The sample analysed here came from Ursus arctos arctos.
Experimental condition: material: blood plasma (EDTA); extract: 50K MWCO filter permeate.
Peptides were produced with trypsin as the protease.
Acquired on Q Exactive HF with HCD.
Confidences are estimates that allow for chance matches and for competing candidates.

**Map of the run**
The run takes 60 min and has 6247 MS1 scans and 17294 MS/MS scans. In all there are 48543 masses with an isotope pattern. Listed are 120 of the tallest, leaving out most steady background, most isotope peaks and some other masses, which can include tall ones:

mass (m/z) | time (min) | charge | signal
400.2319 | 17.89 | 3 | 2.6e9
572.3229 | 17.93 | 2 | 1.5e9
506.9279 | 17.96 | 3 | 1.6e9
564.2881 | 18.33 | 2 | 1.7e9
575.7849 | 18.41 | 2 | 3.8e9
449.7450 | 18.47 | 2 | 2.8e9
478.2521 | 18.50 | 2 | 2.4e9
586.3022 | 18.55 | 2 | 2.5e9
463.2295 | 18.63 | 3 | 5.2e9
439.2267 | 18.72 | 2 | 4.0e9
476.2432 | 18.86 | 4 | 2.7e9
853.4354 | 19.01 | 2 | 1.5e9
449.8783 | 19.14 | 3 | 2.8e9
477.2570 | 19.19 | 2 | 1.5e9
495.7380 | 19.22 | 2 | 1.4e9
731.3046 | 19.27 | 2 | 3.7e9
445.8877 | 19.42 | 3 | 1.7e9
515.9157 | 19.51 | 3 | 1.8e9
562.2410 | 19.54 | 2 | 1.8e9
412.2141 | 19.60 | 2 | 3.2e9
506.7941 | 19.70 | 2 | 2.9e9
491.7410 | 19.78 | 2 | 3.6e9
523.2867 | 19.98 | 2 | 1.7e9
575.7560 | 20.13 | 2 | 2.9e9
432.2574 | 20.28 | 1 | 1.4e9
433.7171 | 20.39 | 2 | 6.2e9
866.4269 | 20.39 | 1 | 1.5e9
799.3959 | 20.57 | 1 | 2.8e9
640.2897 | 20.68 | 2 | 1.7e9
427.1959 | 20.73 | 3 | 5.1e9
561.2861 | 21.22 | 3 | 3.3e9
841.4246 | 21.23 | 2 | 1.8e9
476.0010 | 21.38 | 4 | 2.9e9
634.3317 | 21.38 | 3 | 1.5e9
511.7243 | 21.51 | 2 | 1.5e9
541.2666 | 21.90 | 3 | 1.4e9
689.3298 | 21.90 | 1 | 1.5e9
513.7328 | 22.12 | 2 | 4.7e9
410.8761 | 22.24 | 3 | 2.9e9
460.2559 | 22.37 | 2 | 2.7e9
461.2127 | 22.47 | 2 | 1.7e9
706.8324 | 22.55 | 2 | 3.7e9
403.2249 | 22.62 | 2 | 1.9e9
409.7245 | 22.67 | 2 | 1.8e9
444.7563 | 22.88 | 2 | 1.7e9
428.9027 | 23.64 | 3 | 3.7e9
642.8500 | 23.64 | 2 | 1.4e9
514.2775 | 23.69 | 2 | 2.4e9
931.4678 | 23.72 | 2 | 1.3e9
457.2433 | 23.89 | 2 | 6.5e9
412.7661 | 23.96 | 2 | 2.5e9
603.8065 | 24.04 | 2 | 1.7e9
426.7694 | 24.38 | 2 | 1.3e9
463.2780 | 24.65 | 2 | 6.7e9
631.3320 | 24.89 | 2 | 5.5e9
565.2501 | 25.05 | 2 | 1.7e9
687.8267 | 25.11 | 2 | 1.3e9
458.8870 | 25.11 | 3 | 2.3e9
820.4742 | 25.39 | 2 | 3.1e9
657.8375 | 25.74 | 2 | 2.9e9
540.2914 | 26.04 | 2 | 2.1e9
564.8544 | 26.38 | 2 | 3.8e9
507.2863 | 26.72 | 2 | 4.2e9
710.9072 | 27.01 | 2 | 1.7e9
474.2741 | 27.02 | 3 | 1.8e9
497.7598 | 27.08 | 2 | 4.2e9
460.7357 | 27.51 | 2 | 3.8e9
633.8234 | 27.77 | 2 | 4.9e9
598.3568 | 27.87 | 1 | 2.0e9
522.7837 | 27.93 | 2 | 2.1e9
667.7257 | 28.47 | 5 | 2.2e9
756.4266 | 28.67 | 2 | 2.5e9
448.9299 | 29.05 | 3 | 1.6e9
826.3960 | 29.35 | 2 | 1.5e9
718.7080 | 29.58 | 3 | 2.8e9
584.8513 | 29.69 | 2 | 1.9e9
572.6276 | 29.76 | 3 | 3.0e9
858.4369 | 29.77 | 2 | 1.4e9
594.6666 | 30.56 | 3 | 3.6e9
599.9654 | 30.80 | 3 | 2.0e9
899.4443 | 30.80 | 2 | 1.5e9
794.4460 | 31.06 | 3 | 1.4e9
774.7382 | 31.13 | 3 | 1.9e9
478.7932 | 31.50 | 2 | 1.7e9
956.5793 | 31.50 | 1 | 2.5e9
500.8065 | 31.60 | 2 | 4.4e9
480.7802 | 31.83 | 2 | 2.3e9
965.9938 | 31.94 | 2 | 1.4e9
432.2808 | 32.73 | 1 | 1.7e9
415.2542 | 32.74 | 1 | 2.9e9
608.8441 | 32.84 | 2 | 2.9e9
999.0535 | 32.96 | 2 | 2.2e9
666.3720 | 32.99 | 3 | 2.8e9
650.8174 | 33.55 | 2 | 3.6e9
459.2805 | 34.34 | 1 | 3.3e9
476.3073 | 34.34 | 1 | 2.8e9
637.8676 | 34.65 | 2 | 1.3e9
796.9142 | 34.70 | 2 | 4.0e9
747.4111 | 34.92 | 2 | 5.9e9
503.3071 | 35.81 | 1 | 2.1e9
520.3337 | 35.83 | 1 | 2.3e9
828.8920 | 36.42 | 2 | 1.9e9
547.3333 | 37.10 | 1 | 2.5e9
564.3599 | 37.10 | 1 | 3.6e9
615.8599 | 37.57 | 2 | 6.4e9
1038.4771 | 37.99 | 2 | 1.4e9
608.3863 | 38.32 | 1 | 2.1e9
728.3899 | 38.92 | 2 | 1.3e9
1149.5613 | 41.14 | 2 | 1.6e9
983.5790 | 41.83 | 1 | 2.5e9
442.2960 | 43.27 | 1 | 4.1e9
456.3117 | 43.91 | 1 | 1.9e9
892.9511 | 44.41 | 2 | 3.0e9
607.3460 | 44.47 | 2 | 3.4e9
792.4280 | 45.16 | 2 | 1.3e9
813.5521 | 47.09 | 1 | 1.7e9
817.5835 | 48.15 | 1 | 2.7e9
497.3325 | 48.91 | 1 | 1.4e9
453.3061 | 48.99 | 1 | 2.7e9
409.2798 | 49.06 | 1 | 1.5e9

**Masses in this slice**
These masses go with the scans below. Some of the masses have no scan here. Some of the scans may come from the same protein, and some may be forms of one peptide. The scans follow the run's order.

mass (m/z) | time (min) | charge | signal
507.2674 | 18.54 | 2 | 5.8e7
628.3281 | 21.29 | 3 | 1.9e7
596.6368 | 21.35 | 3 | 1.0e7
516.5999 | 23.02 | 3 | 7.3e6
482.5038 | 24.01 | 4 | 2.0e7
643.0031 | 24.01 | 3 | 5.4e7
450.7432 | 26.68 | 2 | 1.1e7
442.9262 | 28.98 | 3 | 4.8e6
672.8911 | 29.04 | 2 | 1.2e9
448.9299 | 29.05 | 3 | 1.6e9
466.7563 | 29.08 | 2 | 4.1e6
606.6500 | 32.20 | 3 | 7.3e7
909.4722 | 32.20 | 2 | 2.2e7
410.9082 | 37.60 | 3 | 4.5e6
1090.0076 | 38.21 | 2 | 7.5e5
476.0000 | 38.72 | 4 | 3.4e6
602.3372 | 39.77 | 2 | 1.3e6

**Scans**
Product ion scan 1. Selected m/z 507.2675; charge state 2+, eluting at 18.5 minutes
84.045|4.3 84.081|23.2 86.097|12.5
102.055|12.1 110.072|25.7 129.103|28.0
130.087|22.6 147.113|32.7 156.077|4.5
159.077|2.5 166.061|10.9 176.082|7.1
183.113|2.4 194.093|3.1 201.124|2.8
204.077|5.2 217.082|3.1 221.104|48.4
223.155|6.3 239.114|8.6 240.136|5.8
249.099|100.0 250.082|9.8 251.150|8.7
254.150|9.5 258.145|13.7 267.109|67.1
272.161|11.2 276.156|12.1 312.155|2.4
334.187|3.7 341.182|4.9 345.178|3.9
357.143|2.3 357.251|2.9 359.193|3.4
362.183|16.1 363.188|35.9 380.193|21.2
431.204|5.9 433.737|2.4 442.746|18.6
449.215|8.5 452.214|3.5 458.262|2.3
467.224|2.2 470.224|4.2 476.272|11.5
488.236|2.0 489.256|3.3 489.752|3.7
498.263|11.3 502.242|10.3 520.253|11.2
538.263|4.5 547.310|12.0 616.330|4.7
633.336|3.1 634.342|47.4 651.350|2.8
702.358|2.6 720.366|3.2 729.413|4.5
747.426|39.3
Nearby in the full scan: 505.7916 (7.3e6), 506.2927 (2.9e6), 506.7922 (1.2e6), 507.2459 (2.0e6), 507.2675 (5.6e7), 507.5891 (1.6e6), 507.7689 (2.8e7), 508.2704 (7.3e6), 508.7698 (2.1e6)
Candidate sequences:
#1 EHLSALSEK (confidence 99%)
Protein: Apolipoprotein A-I (APOA1, A0A452S0P0, Ursus americanus)
Peaks accounted for:
84.045  imm E-H2O
84.081  imm K-NH3
86.097  imm L/I
102.055  a1
110.072  imm H
129.103  y1-H2O
130.087  y1-NH3
147.113  y1
159.077  int SA
183.113  int LS-H2O
201.124  int LS
217.082  int SE
223.155  int HL-CO
239.114  a2
249.099  b2-H2O
251.150  int HL
254.150  int LSA-H2O
258.145  y2-H2O
267.109  b2
272.161  int LSA
276.156  y2
345.178  y3-H2O
359.193  int SALS
362.183  b3-H2O
363.188  y3
380.193  b3
433.737  y8-H2O^2
442.746  y8^2
449.215  b4-H2O
458.262  y4-H2O
467.224  b4
476.272  y4
498.263  precursor-H2O^2
520.253  b5-H2O
538.263  b5
547.310  y5
616.330  y6-H2O
633.336  b6-H2O
634.342  y6
651.350  b6
720.366  b7-H2O
729.413  y7-H2O
747.426  y7

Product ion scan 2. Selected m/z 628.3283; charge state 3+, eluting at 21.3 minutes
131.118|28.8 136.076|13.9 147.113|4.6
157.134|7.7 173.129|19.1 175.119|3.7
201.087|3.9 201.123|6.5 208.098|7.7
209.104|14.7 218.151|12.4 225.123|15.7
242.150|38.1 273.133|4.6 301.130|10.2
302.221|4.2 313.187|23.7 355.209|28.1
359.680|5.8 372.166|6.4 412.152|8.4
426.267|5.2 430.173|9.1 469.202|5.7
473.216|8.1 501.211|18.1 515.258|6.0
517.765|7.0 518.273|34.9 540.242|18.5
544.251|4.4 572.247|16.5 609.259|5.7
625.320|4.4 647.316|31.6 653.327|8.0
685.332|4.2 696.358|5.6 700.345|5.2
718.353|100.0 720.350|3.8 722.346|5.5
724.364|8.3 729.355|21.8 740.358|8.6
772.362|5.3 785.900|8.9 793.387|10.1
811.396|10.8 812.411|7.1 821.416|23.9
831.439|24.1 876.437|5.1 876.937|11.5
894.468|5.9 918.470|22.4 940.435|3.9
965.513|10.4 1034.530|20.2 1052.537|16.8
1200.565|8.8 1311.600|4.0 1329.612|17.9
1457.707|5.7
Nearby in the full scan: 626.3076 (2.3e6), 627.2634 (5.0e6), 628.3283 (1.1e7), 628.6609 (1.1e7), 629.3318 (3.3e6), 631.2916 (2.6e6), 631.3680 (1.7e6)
Candidate sequences:
#1 LQALKED(-h2o)GGASLAEYHAK (confidence 80%)
Protein: Apolipoprotein A-I (APOA1, A0A452S0P0, Ursus americanus), if the peptide is right
Peaks accounted for:
136.076  imm Y
147.113  y1
201.087  int AE
201.123  y2-NH3
209.104  int HA
218.151  y2
225.123  b2-NH3
242.150  b2
273.133  int YH-CO
301.130  int YH
313.187  b3
355.209  y3
359.680  y6^2
372.166  int YHA
426.267  b4
430.173  int EYH
501.211  int AEYH
515.258  y10-NH3^2
517.765  b11-H2O^2
518.273  y4
647.316  y5
700.345  y6-H2O
718.353  y6
720.350  y14-H2O^2
729.355  y14^2
785.900  y15^2
812.411  y16-H2O^2
821.416  y16^2
831.439  y7
876.437  y17-H2O^2
876.937  y17-NH3^2
894.468  b9
918.470  y8
965.513  b10
1034.530  b11-H2O
1052.537  b11
1200.565  y12
1311.600  y13-H2O
1329.612  y13
1457.707  y14

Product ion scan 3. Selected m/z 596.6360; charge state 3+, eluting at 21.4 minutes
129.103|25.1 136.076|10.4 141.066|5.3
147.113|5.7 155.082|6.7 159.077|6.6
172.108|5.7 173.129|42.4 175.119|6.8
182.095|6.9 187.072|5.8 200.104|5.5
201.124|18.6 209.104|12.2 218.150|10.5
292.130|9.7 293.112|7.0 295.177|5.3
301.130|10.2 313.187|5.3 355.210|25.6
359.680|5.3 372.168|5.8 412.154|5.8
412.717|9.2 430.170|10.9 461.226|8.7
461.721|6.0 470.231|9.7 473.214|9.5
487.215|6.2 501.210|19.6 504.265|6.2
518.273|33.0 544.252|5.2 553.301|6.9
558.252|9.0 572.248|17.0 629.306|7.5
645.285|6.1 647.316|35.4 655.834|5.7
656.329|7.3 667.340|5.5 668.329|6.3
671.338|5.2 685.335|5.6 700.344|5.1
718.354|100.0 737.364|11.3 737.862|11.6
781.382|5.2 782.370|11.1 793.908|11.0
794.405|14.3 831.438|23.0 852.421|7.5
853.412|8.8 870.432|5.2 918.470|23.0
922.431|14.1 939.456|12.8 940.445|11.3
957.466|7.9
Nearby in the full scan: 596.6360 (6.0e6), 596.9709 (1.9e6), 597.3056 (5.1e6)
Candidate sequences:
#1 QALKEDGGASLAEYHAK (confidence 99%)
Protein: Apolipoprotein A-I (APOA1, A0A452S0P0, Ursus americanus)
Peaks accounted for:
129.103  y1-H2O
136.076  imm Y
141.066  int AS-H2O
147.113  y1
159.077  int AS
172.108  a2
182.095  b2-H2O
200.104  b2
201.124  y2-NH3
209.104  int HA
218.150  y2
293.112  int EY
295.177  b3-H2O
301.130  int YH
313.187  b3
355.210  y3
359.680  y6^2
372.168  int YHA
430.170  int EYH
470.231  b10-H2O^2
501.210  int AEYH
518.273  y4
553.301  b5-NH3
629.306  y5-H2O
647.316  y5
667.340  b6-H2O
668.329  b6-NH3
700.344  y6-H2O
718.354  y6
781.382  b8-H2O
782.370  b8-NH3
831.438  y7
852.421  b9-H2O
853.412  b9-NH3
870.432  b9
918.470  y8
939.456  b10-H2O
940.445  b10-NH3
957.466  b10

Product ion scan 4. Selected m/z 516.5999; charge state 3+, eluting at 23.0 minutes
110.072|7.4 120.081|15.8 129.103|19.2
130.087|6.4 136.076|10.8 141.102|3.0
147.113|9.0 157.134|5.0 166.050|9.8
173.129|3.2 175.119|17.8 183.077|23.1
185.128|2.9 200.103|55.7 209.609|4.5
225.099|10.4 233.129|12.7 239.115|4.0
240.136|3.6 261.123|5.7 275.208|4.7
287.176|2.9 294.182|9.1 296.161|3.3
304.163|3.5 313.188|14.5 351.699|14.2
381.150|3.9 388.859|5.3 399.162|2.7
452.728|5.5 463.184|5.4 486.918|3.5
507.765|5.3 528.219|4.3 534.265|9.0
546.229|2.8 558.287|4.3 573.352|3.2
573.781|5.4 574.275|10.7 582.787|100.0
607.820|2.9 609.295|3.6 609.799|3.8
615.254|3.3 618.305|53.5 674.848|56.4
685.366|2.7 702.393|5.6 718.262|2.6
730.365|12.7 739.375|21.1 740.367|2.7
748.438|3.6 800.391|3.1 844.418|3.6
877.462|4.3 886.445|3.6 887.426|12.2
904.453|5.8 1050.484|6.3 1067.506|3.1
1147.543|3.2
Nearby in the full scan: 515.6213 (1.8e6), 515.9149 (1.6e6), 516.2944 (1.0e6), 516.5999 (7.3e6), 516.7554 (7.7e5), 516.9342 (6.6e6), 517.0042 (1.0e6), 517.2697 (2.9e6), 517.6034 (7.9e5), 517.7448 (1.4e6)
Candidate sequences:
#1 AQLAPYSDQ(deam)LRER (confidence 99%)
Protein: Apolipoprotein A-I (APOA1, A0A452S0P0, Ursus americanus)
Peaks accounted for:
136.076  imm Y
157.134  int LA-CO
175.119  y1
183.077  b2-NH3
185.128  int LA
200.103  b2
233.129  int PY-CO
261.123  int PY
287.176  y4^2
296.161  b3-NH3
304.163  y2
313.188  b3
351.699  y5^2
452.728  y7^2
463.184  int PYSD
534.265  y8^2
573.352  y4
573.781  y9-H2O^2
574.275  y9-NH3^2
582.787  y9^2
609.295  y10-H2O^2
609.799  y10-H2O^2 13C
618.305  y10^2
674.848  y11^2
685.366  y5-NH3
702.393  y5
730.365  y12-NH3^2
800.391  y6-NH3
886.445  y7-H2O
887.426  y7-NH3
904.453  y7
1050.484  y8-NH3
1067.506  y8
1147.543  y9-NH3

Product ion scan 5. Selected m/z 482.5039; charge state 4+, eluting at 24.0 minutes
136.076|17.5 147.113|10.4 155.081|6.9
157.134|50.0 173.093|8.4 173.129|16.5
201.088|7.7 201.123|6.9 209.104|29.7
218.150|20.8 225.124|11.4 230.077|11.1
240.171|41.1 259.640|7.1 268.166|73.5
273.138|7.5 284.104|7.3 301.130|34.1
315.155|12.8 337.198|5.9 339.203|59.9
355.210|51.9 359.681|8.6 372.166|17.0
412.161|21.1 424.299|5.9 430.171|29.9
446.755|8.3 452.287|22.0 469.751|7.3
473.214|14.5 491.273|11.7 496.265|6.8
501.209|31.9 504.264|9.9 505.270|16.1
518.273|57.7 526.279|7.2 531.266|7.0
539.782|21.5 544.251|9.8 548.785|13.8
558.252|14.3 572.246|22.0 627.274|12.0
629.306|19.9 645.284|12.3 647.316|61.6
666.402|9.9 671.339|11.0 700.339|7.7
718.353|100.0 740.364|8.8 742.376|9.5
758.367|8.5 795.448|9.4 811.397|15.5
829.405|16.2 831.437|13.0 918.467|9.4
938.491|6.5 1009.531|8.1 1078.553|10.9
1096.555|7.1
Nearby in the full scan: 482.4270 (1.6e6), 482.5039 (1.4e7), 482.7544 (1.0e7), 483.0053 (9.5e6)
Relative to scan 3, this peptide measures about 139.10 Da heavier. The peaks in common include scan 3's y2, y3, y4, y5, y6, y6^2, y7 and y8. Shifted by that mass: that scan's b2 to 339.203 (b3 here), b3 to 452.287 (b4 here), b9 to 1009.531 (b10 here), b10 to 1096.555 (b11 here).
Candidate sequences:
#1 (+26)-LQALKEDGGASLAEYHAK (confidence 90%)
Protein: Apolipoprotein A-I (APOA1, A0A452S0P0, Ursus americanus)
Peaks accounted for:
136.076  imm Y
147.113  y1
173.093  int AE-CO
201.088  int AE
201.123  y2-NH3
209.104  int HA
218.150  y2
230.077  int DGG
240.171  a2
259.640  y4^2
268.166  b2
301.130  int YH
315.155  y5-H2O^2
337.198  y3-H2O
339.203  b3
355.210  y3
359.681  y6^2
372.166  int YHA
412.161  int EYH-H2O
430.171  int EYH
452.287  b4
469.751  b9^2
496.265  b10-H2O^2
501.209  int AEYH
505.270  b10^2
518.273  y4
539.782  b11-H2O^2
548.785  b11^2
629.306  y5-H2O
647.316  y5
700.339  y6-H2O
718.353  y6
831.437  y7
918.467  y8
938.491  b9
1009.531  b10
1078.553  b11-H2O
1096.555  b11

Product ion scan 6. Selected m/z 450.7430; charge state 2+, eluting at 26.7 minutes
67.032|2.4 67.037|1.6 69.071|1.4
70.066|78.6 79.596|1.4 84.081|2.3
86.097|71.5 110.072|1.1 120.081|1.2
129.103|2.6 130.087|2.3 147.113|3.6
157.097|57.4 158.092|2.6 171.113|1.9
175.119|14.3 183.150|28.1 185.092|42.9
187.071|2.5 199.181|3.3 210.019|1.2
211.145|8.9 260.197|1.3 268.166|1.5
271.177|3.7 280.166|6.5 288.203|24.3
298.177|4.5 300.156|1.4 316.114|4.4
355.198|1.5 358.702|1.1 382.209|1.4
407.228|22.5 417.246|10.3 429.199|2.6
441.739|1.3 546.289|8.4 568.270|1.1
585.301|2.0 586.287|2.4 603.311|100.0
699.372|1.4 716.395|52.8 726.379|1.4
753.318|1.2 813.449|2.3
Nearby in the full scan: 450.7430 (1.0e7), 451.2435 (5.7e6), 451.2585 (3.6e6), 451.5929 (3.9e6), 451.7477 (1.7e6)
Candidate sequences:
#1 SPLGEELR (confidence 99%)
Protein: Apolipoprotein A-I (APOA1, A0A452S0P0, Ursus americanus)
Peaks accounted for:
70.066  imm P
86.097  imm L/I
157.097  a2
158.092  y1-NH3
171.113  int LG
175.119  y1
183.150  int PL-CO
185.092  b2
187.071  int GE
211.145  int PL
268.166  int PLG
271.177  y2-NH3
280.166  b3-H2O
288.203  y2
298.177  b3
300.156  int LGE
316.114  int GEE
355.198  b4
358.702  y6^2
407.228  y7^2
417.246  y3
429.199  int LGEE
441.739  precursor-H2O^2
546.289  y4
585.301  y5-H2O
586.287  y5-NH3
603.311  y5
699.372  y6-NH3
716.395  y6
813.449  y7

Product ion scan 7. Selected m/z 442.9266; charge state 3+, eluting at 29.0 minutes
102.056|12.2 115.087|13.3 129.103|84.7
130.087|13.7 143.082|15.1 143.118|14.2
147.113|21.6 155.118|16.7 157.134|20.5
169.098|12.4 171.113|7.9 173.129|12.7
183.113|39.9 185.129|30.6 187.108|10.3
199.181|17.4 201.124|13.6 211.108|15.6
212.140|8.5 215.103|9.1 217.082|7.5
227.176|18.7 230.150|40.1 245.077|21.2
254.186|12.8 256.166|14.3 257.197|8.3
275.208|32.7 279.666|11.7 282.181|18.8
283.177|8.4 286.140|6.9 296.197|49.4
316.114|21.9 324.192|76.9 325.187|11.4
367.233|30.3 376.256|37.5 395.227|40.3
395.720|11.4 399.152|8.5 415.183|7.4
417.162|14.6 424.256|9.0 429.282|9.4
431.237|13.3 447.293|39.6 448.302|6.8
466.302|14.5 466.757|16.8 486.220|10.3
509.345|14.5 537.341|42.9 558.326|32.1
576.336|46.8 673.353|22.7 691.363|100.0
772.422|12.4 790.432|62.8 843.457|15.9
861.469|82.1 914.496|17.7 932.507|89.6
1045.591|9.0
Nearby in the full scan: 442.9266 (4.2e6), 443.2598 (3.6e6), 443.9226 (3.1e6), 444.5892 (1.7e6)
Candidate sequences:
#1 VS(-h2o)LLAAVDEATKK (confidence 80%)
Protein: Apolipoprotein A-I (APOA1, A0A452S0P0, Ursus americanus), if the peptide is right
Peaks accounted for:
102.056  imm E
115.087  int AA-CO
129.103  y1-H2O
130.087  y1-NH3
143.082  int AA
143.118  int AV-CO
147.113  y1
155.118  int S(-h2o)L-CO
157.134  int LA-CO
169.098  b2
171.113  int AV
183.113  int S(-h2o)L
185.129  int LA
187.108  int VD-CO
199.181  int LL-CO
212.140  int TK-H2O
215.103  int VD
217.082  int DE-CO
227.176  int LL
230.150  int TK
245.077  int DE
254.186  a3
256.166  int LAA
257.197  y2-H2O
275.208  y2
279.666  y5-H2O^2
282.181  b3
286.140  int AVD
296.197  int S(-h2o)LL
316.114  int DEA
367.233  int S(-h2o)LLA
376.256  y3
395.720  y7^2
415.183  int AVDE
417.162  int DEAT
429.282  y4-H2O
431.237  y8^2
447.293  y4
466.302  b5
466.757  y9^2
509.345  a6
537.341  b6
558.326  y5-H2O
576.336  y5
673.353  y6-H2O
691.363  y6
772.422  y7-H2O
790.432  y7
843.457  y8-H2O
861.469  y8
914.496  y9-H2O
932.507  y9
1045.591  y10

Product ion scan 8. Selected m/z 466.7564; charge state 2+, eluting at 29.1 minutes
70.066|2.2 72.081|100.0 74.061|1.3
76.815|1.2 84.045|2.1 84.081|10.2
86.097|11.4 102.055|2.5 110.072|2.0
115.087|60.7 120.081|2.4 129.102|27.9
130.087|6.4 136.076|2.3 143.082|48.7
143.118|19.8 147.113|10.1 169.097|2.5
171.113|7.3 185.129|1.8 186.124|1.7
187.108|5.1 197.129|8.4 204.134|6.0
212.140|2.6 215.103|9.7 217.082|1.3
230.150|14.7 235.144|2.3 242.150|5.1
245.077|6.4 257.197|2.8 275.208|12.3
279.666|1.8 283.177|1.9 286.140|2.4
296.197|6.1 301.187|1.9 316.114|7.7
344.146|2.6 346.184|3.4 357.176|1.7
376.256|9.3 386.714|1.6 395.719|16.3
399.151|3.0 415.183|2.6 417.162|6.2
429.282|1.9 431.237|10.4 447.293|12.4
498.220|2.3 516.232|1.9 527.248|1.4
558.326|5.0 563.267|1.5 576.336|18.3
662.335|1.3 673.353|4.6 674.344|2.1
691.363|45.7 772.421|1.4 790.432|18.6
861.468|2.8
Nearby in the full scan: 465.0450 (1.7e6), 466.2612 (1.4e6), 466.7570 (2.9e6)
Candidate sequences:
#1 AAVDEATKK (confidence 99%)
Protein: Apolipoprotein A-I (APOA1, A0A452S0P0, Ursus americanus)
Peaks accounted for:
72.081  imm V
74.061  imm T
84.045  imm E-H2O
84.081  imm K-NH3
102.055  imm E
115.087  a2
129.102  y1-H2O
130.087  y1-NH3
143.082  b2
143.118  int AV-CO
147.113  y1
171.113  int AV
187.108  int VD-CO
212.140  int TK-H2O
215.103  int VD
217.082  int DE-CO
230.150  int TK
242.150  b3
245.077  int DE
257.197  y2-H2O
275.208  y2
279.666  y5-H2O^2
283.177  int ATK-H2O
286.140  int AVD
301.187  int ATK
316.114  int DEA
344.146  int VDE
346.184  y6^2
357.176  b4
376.256  y3
386.714  y7-H2O^2
395.719  y7^2
415.183  int AVDE
417.162  int DEAT
429.282  y4-H2O
431.237  y8^2
447.293  y4
558.326  y5-H2O
576.336  y5
673.353  y6-H2O
691.363  y6
772.421  y7-H2O
790.432  y7
861.468  y8

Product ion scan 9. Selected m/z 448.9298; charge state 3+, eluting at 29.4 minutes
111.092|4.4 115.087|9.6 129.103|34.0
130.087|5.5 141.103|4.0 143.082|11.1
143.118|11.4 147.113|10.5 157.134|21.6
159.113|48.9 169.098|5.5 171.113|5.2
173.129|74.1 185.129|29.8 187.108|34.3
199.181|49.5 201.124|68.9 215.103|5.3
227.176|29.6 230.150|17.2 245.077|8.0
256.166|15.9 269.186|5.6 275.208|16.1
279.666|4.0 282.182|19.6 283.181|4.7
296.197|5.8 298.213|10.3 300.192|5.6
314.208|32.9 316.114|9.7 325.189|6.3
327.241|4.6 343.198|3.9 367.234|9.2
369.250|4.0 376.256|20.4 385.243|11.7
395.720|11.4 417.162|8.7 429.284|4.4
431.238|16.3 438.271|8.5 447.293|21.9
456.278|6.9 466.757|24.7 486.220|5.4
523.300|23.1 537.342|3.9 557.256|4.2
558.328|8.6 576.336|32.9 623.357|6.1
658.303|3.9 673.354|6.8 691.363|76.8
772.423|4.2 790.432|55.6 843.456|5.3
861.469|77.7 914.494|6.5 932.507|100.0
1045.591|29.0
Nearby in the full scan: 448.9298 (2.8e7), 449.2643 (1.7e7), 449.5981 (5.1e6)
Relative to scan 8, the neutral mass is about 412.27 Da heavier. The two peak together, so the shorter may have broken off the longer in the ion source. Recurring here: that scan's y3, y4, y5, y6, y7, y7^2, y8 and y8^2.
Candidate sequences:
#1 VSLLAAVDEATKK (confidence 99%)
Protein: Apolipoprotein A-I (APOA1, A0A452S0P0, Ursus americanus)
Peaks accounted for:
115.087  int AA-CO
129.103  y1-H2O
130.087  y1-NH3
143.082  int AA
143.118  int AV-CO
147.113  y1
157.134  int LA-CO
159.113  a2
169.098  b2-H2O
171.113  int AV
173.129  int SL-CO
185.129  int LA
187.108  b2
199.181  int LL-CO
201.124  int SL
215.103  int VD
227.176  int LL
230.150  int TK
245.077  int DE
256.166  int LAA
275.208  y2
279.666  y5-H2O^2
282.182  b3-H2O
296.197  int SLL-H2O
298.213  int LLA
300.192  b3
314.208  int SLL
316.114  int DEA
369.250  int LLAA
376.256  y3
385.243  int SLLA
395.720  y7^2
417.162  int DEAT
429.284  y4-H2O
431.238  y8^2
447.293  y4
466.757  y9^2
523.300  y10^2
537.342  b6-H2O
558.328  y5-H2O
576.336  y5
623.357  y12^2
673.354  y6-H2O
691.363  y6
772.423  y7-H2O
790.432  y7
843.456  y8-H2O
861.469  y8
914.494  y9-H2O
932.507  y9
1045.591  y10

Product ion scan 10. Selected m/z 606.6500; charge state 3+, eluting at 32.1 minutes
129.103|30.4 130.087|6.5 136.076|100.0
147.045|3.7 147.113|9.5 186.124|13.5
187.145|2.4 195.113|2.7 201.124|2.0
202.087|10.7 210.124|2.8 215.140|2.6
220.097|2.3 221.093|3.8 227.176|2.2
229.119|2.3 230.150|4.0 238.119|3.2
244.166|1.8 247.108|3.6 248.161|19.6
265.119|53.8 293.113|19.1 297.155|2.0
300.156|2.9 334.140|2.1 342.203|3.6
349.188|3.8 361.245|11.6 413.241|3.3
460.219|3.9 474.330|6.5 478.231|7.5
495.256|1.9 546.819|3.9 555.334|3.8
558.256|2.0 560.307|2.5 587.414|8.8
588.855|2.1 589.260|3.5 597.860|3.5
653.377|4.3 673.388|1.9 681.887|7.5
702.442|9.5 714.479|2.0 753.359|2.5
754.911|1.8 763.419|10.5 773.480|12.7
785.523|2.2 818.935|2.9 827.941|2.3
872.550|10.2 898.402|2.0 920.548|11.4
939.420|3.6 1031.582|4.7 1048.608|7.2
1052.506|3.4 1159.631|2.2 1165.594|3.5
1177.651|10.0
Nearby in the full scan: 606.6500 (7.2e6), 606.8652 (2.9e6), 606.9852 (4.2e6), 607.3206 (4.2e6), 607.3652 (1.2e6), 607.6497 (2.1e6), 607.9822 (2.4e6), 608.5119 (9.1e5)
Candidate sequences:
#1 YEYGKEQFADLLLTK (confidence 99%)
Protein: Alpha-1-acid glycoprotein (LOC103680130, A0A384DLK6, Ursus maritimus)
Peaks accounted for:
129.103  y1-H2O
130.087  y1-NH3
136.076  imm Y
147.113  y1
186.124  int GK
187.145  int LT-CO
201.124  int DL-CO
215.140  int LT
221.093  int YG
227.176  int LL
229.119  int DL
230.150  y2-H2O
248.161  y2
265.119  a2
293.113  b2
300.156  int ADL
334.140  int FAD
342.203  int DLL
349.188  int YGK
361.245  y3
413.241  int ADLL
474.330  y4
478.231  int EYGK
587.414  y5
653.377  y11^2
681.887  y12^2
702.442  y6
754.911  y13-NH3^2
763.419  y13^2
773.480  y7
818.935  y14-H2O^2
827.941  y14^2
898.402  b7
920.548  y8
1031.582  y9-NH3
1048.608  y9
1159.631  y10-H2O
1177.651  y10

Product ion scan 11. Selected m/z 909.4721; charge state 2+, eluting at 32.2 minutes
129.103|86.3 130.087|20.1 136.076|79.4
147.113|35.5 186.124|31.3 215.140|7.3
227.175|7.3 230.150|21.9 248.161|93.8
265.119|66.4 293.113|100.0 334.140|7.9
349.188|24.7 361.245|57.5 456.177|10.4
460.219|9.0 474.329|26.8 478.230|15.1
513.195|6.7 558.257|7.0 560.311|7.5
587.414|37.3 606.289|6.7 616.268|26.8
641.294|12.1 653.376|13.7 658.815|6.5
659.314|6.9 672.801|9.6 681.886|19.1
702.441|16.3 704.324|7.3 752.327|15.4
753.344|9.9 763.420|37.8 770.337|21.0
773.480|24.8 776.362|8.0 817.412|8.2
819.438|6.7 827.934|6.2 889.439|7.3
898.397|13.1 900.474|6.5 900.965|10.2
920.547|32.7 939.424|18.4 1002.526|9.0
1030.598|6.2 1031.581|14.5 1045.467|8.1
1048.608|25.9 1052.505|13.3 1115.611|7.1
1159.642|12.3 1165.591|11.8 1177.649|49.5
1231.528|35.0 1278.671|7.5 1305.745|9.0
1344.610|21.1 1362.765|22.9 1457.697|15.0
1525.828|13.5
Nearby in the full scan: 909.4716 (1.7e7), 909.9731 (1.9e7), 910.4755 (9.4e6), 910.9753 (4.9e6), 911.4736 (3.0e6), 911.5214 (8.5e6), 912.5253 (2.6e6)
Same neutral mass as scan 10, at another charge and at about the same time. Recurring here: that scan's y7, y8, y9, y10, y11^2, y12^2, y13^2 and y14^2.
Candidate sequences:
#1 YEYGKEQFADLLLTK (confidence 99%)
Protein: Alpha-1-acid glycoprotein (LOC103680130, A0A384DLK6, Ursus maritimus)
Peaks accounted for:
129.103  y1-H2O
130.087  y1-NH3
136.076  imm Y
147.113  y1
186.124  int GK
215.140  int LT
227.175  int LL
230.150  y2-H2O
248.161  y2
265.119  a2
293.113  b2
334.140  int FAD
349.188  int YGK
361.245  y3
456.177  b3
474.329  y4
478.230  int EYGK
513.195  b4
587.414  y5
616.268  b10^2
641.294  b5
653.376  y11^2
681.886  y12^2
702.441  y6
752.327  b6-H2O
763.420  y13^2
770.337  b6
773.480  y7
827.934  y14^2
898.397  b7
900.474  precursor-H2O^2
900.965  precursor-NH3^2
920.547  y8
1030.598  y9-H2O
1031.581  y9-NH3
1045.467  b8
1048.608  y9
1159.642  y10-H2O
1177.649  y10
1231.528  b10
1305.745  y11
1344.610  b11
1362.765  y12
1457.697  b12
1525.828  y13

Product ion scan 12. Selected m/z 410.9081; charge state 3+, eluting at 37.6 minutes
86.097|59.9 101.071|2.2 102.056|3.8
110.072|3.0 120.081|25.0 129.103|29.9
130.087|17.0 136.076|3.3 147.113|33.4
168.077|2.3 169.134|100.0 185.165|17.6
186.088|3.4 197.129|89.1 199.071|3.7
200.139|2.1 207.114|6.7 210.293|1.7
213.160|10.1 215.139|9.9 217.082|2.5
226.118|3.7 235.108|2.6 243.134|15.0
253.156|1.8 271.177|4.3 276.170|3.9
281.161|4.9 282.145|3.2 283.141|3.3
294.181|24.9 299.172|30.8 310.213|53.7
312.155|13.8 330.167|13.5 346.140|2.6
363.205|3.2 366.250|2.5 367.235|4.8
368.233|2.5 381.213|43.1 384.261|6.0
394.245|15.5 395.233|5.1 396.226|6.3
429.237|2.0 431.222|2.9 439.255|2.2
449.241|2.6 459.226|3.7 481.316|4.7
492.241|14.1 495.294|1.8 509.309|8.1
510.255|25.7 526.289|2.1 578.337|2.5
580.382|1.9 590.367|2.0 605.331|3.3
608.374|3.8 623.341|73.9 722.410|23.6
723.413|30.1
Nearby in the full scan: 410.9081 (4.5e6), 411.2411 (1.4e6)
Candidate sequences:
#1 QGLLPVLESFK (confidence 99%)
Protein: Apolipoprotein A-I (APOA1, A0A452S0P0, Ursus americanus)
Peaks accounted for:
86.097  imm L/I
101.071  a1
102.056  imm E
120.081  imm F
129.103  y1-H2O
130.087  y1-NH3
147.113  y1
168.077  b2-H2O
169.134  int PV-CO
185.165  int VL-CO
186.088  b2
197.129  int PV
199.071  int ES-H2O
207.114  int SF-CO
213.160  int VL
215.139  int LE-CO
217.082  int ES
235.108  int SF
243.134  int LE
271.177  a3
276.170  y2-H2O
281.161  b3-H2O
282.145  b3-NH3
294.181  y2
299.172  b3
310.213  int LPV
312.155  int LES-H2O
330.167  int LES
363.205  y3-H2O
381.213  y3
394.245  b4-H2O
395.233  b4-NH3
429.237  int VLES
439.255  int PVLE
481.316  a5
492.241  y4-H2O
509.309  b5
510.255  y4
526.289  int PVLES
580.382  a6
590.367  b6-H2O
605.331  y5-H2O
608.374  b6
623.341  y5
722.410  y6

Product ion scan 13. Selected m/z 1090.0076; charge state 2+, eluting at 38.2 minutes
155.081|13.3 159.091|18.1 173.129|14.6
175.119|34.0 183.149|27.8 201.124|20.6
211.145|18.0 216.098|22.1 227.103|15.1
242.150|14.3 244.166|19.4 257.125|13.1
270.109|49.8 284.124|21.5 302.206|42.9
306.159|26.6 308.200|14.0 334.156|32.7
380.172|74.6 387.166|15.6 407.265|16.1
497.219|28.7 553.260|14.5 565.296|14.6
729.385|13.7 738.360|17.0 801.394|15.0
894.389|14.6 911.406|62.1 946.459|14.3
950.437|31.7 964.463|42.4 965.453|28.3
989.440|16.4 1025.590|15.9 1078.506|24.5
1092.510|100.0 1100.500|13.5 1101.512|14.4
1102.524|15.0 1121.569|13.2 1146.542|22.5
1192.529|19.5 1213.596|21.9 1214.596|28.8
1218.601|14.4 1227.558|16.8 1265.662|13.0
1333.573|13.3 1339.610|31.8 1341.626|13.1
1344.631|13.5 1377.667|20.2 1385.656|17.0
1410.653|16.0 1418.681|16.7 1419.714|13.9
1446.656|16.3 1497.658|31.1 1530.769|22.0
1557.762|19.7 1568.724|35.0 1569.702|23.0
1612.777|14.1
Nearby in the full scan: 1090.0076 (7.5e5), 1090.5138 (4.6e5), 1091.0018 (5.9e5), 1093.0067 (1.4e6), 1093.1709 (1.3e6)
Candidate sequences:
#1 WFYIASAFNNPEFNQSSR with an M+1 precursor (confidence 99%)
Protein: Alpha-1-acid glycoprotein (LOC103680130, A0A384DLK6, Ursus maritimus)
Peaks accounted for:
159.091  imm W
175.119  y1
306.159  a2
334.156  b2
497.219  b3
738.360  y6
964.463  y8
1078.506  y9
1100.500  b9
1101.512  b9 13C
1102.524  b9 13C2
1192.529  y10
1339.610  y11
1410.653  y12
1497.658  y13
1568.724  y14
1569.702  b13-H2O

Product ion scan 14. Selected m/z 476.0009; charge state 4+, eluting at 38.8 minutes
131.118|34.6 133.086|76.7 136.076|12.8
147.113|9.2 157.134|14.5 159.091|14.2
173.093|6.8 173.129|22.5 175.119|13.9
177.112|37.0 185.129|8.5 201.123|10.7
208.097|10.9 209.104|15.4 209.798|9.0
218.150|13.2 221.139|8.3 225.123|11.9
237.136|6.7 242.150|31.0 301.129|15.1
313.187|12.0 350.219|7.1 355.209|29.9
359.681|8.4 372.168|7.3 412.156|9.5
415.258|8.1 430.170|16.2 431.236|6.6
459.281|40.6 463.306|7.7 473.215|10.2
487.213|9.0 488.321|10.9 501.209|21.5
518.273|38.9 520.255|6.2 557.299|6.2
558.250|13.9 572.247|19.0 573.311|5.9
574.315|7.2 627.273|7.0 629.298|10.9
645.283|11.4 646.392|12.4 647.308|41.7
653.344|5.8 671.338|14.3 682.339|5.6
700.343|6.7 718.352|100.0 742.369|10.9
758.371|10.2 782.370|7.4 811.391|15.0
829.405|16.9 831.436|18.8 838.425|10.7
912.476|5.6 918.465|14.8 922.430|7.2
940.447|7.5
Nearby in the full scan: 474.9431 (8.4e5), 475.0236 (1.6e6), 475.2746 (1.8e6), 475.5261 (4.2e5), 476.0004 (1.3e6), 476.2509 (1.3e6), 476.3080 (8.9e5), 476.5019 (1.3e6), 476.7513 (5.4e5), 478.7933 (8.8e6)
Against scan 5, the neutral mass is about 26.01 Da lighter. The peaks in common include scan 5's y1, y2, y3, y4, y6, y6^2, y7 and y8. Moved by the same mass: scan 5's b2 to 242.150, b3 to 313.187, b9 to 912.476.
Candidate sequences:
#1 LQALKEDGGASLAEYHAK (confidence 99%)
Protein: Apolipoprotein A-I (APOA1, A0A452S0P0, Ursus americanus)
Peaks accounted for:
136.076  imm Y
147.113  y1
201.123  y2-NH3
218.150  y2
225.123  b2-NH3
242.150  b2
313.187  b3
355.209  y3
359.681  y6^2
372.168  int YHA
430.170  int EYH
501.209  int AEYH
518.273  y4
629.298  y5-H2O
700.343  y6-H2O
718.352  y6
831.436  y7
838.425  b8-NH3
912.476  b9
918.465  y8

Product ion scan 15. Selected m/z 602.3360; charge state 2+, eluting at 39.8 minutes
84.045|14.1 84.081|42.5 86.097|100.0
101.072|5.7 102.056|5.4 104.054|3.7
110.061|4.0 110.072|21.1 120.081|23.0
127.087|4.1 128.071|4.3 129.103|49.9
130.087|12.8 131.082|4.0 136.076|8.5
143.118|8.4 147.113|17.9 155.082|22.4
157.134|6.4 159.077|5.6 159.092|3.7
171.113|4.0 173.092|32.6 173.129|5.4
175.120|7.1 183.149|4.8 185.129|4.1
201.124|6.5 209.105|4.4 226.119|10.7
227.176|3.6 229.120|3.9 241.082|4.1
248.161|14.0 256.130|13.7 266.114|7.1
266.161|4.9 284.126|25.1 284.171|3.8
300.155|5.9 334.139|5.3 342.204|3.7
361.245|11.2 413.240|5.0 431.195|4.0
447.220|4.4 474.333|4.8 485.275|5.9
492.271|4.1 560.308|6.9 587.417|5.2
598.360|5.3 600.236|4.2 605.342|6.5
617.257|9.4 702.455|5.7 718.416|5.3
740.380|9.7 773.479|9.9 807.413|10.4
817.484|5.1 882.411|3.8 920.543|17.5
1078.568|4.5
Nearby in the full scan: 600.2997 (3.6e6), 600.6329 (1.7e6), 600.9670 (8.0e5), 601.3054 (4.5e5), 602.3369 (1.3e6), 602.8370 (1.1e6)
Against scan 10, this peptide measures about 614.27 Da lighter. The peaks in common include scan 10's y1, y2, y3, y4, y5, y7 and y8. Moved by the same mass: scan 10's b7 to 284.126 (b2 here).
Candidate sequences:
#1 (+26)-EQFADLLLTK (confidence 90%)
Protein: Alpha-1-acid glycoprotein (LOC103680130, A0A384DLK6, Ursus maritimus)
Peaks accounted for:
84.045  imm E-H2O
84.081  imm K-NH3
86.097  imm L/I
101.072  imm Q
102.056  imm E
120.081  imm F
128.071  a1
129.103  y1-H2O
130.087  y1-NH3
147.113  y1
201.124  int DL-CO
227.176  int LL
229.120  int DL
248.161  y2
256.130  a2
266.114  b2-H2O
284.126  b2
300.155  int ADL
334.139  int FAD
342.204  int DLL
361.245  y3
413.240  int ADLL
431.195  b3
474.333  y4
587.417  y5
600.236  b5-NH3
617.257  b5
773.479  y7
920.543  y8

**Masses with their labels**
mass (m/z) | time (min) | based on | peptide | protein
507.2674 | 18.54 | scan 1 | EHLSALSEK | APOA1
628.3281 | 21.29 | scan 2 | LQALKED(-h2o)GGASLAEYHAK (uncertain) | APOA1, if the peptide is right
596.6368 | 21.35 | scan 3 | QALKEDGGASLAEYHAK | APOA1
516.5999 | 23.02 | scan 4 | AQLAPYSDQ(deam)LRER | APOA1
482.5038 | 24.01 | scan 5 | (+26)-LQALKEDGGASLAEYHAK | APOA1
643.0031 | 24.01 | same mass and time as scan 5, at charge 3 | (+26)-LQALKEDGGASLAEYHAK | APOA1
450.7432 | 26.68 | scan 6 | SPLGEELR | APOA1
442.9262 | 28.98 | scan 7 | VS(-h2o)LLAAVDEATKK (uncertain) | APOA1, if the peptide is right
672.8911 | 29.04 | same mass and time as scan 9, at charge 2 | VSLLAAVDEATKK | APOA1
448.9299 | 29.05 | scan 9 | VSLLAAVDEATKK | APOA1
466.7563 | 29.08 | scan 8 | AAVDEATKK | APOA1
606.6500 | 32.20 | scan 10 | YEYGKEQFADLLLTK | Alpha-1-acid glycoprotein (A0A384DLK6)
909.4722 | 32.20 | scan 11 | YEYGKEQFADLLLTK | Alpha-1-acid glycoprotein (A0A384DLK6)
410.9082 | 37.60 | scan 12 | QGLLPVLESFK | APOA1
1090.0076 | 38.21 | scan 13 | WFYIASAFNNPEFNQSSR with an M+1 precursor | Alpha-1-acid glycoprotein (A0A384DLK6)
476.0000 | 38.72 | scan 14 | LQALKEDGGASLAEYHAK | APOA1
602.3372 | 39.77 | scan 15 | (+26)-EQFADLLLTK | Alpha-1-acid glycoprotein (A0A384DLK6)

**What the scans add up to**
- Scans 1, 3, 4, 5, 6, 8, 9, 12 and 14: 8 peptides of Apolipoprotein A-I (APOA1, A0A452S0P0, Ursus americanus). These scans cover residues 165-172, 184-196, 201-218, 221-229 and 239-262 of its 266 residues. Scans 2 and 7 may belong here too.
- Scans 10, 11, 13 and 15: 3 peptides of Alpha-1-acid glycoprotein (LOC103680130, A0A384DLK6, Ursus maritimus). These scans cover residues 43-60 and 109-123 of its 205 residues.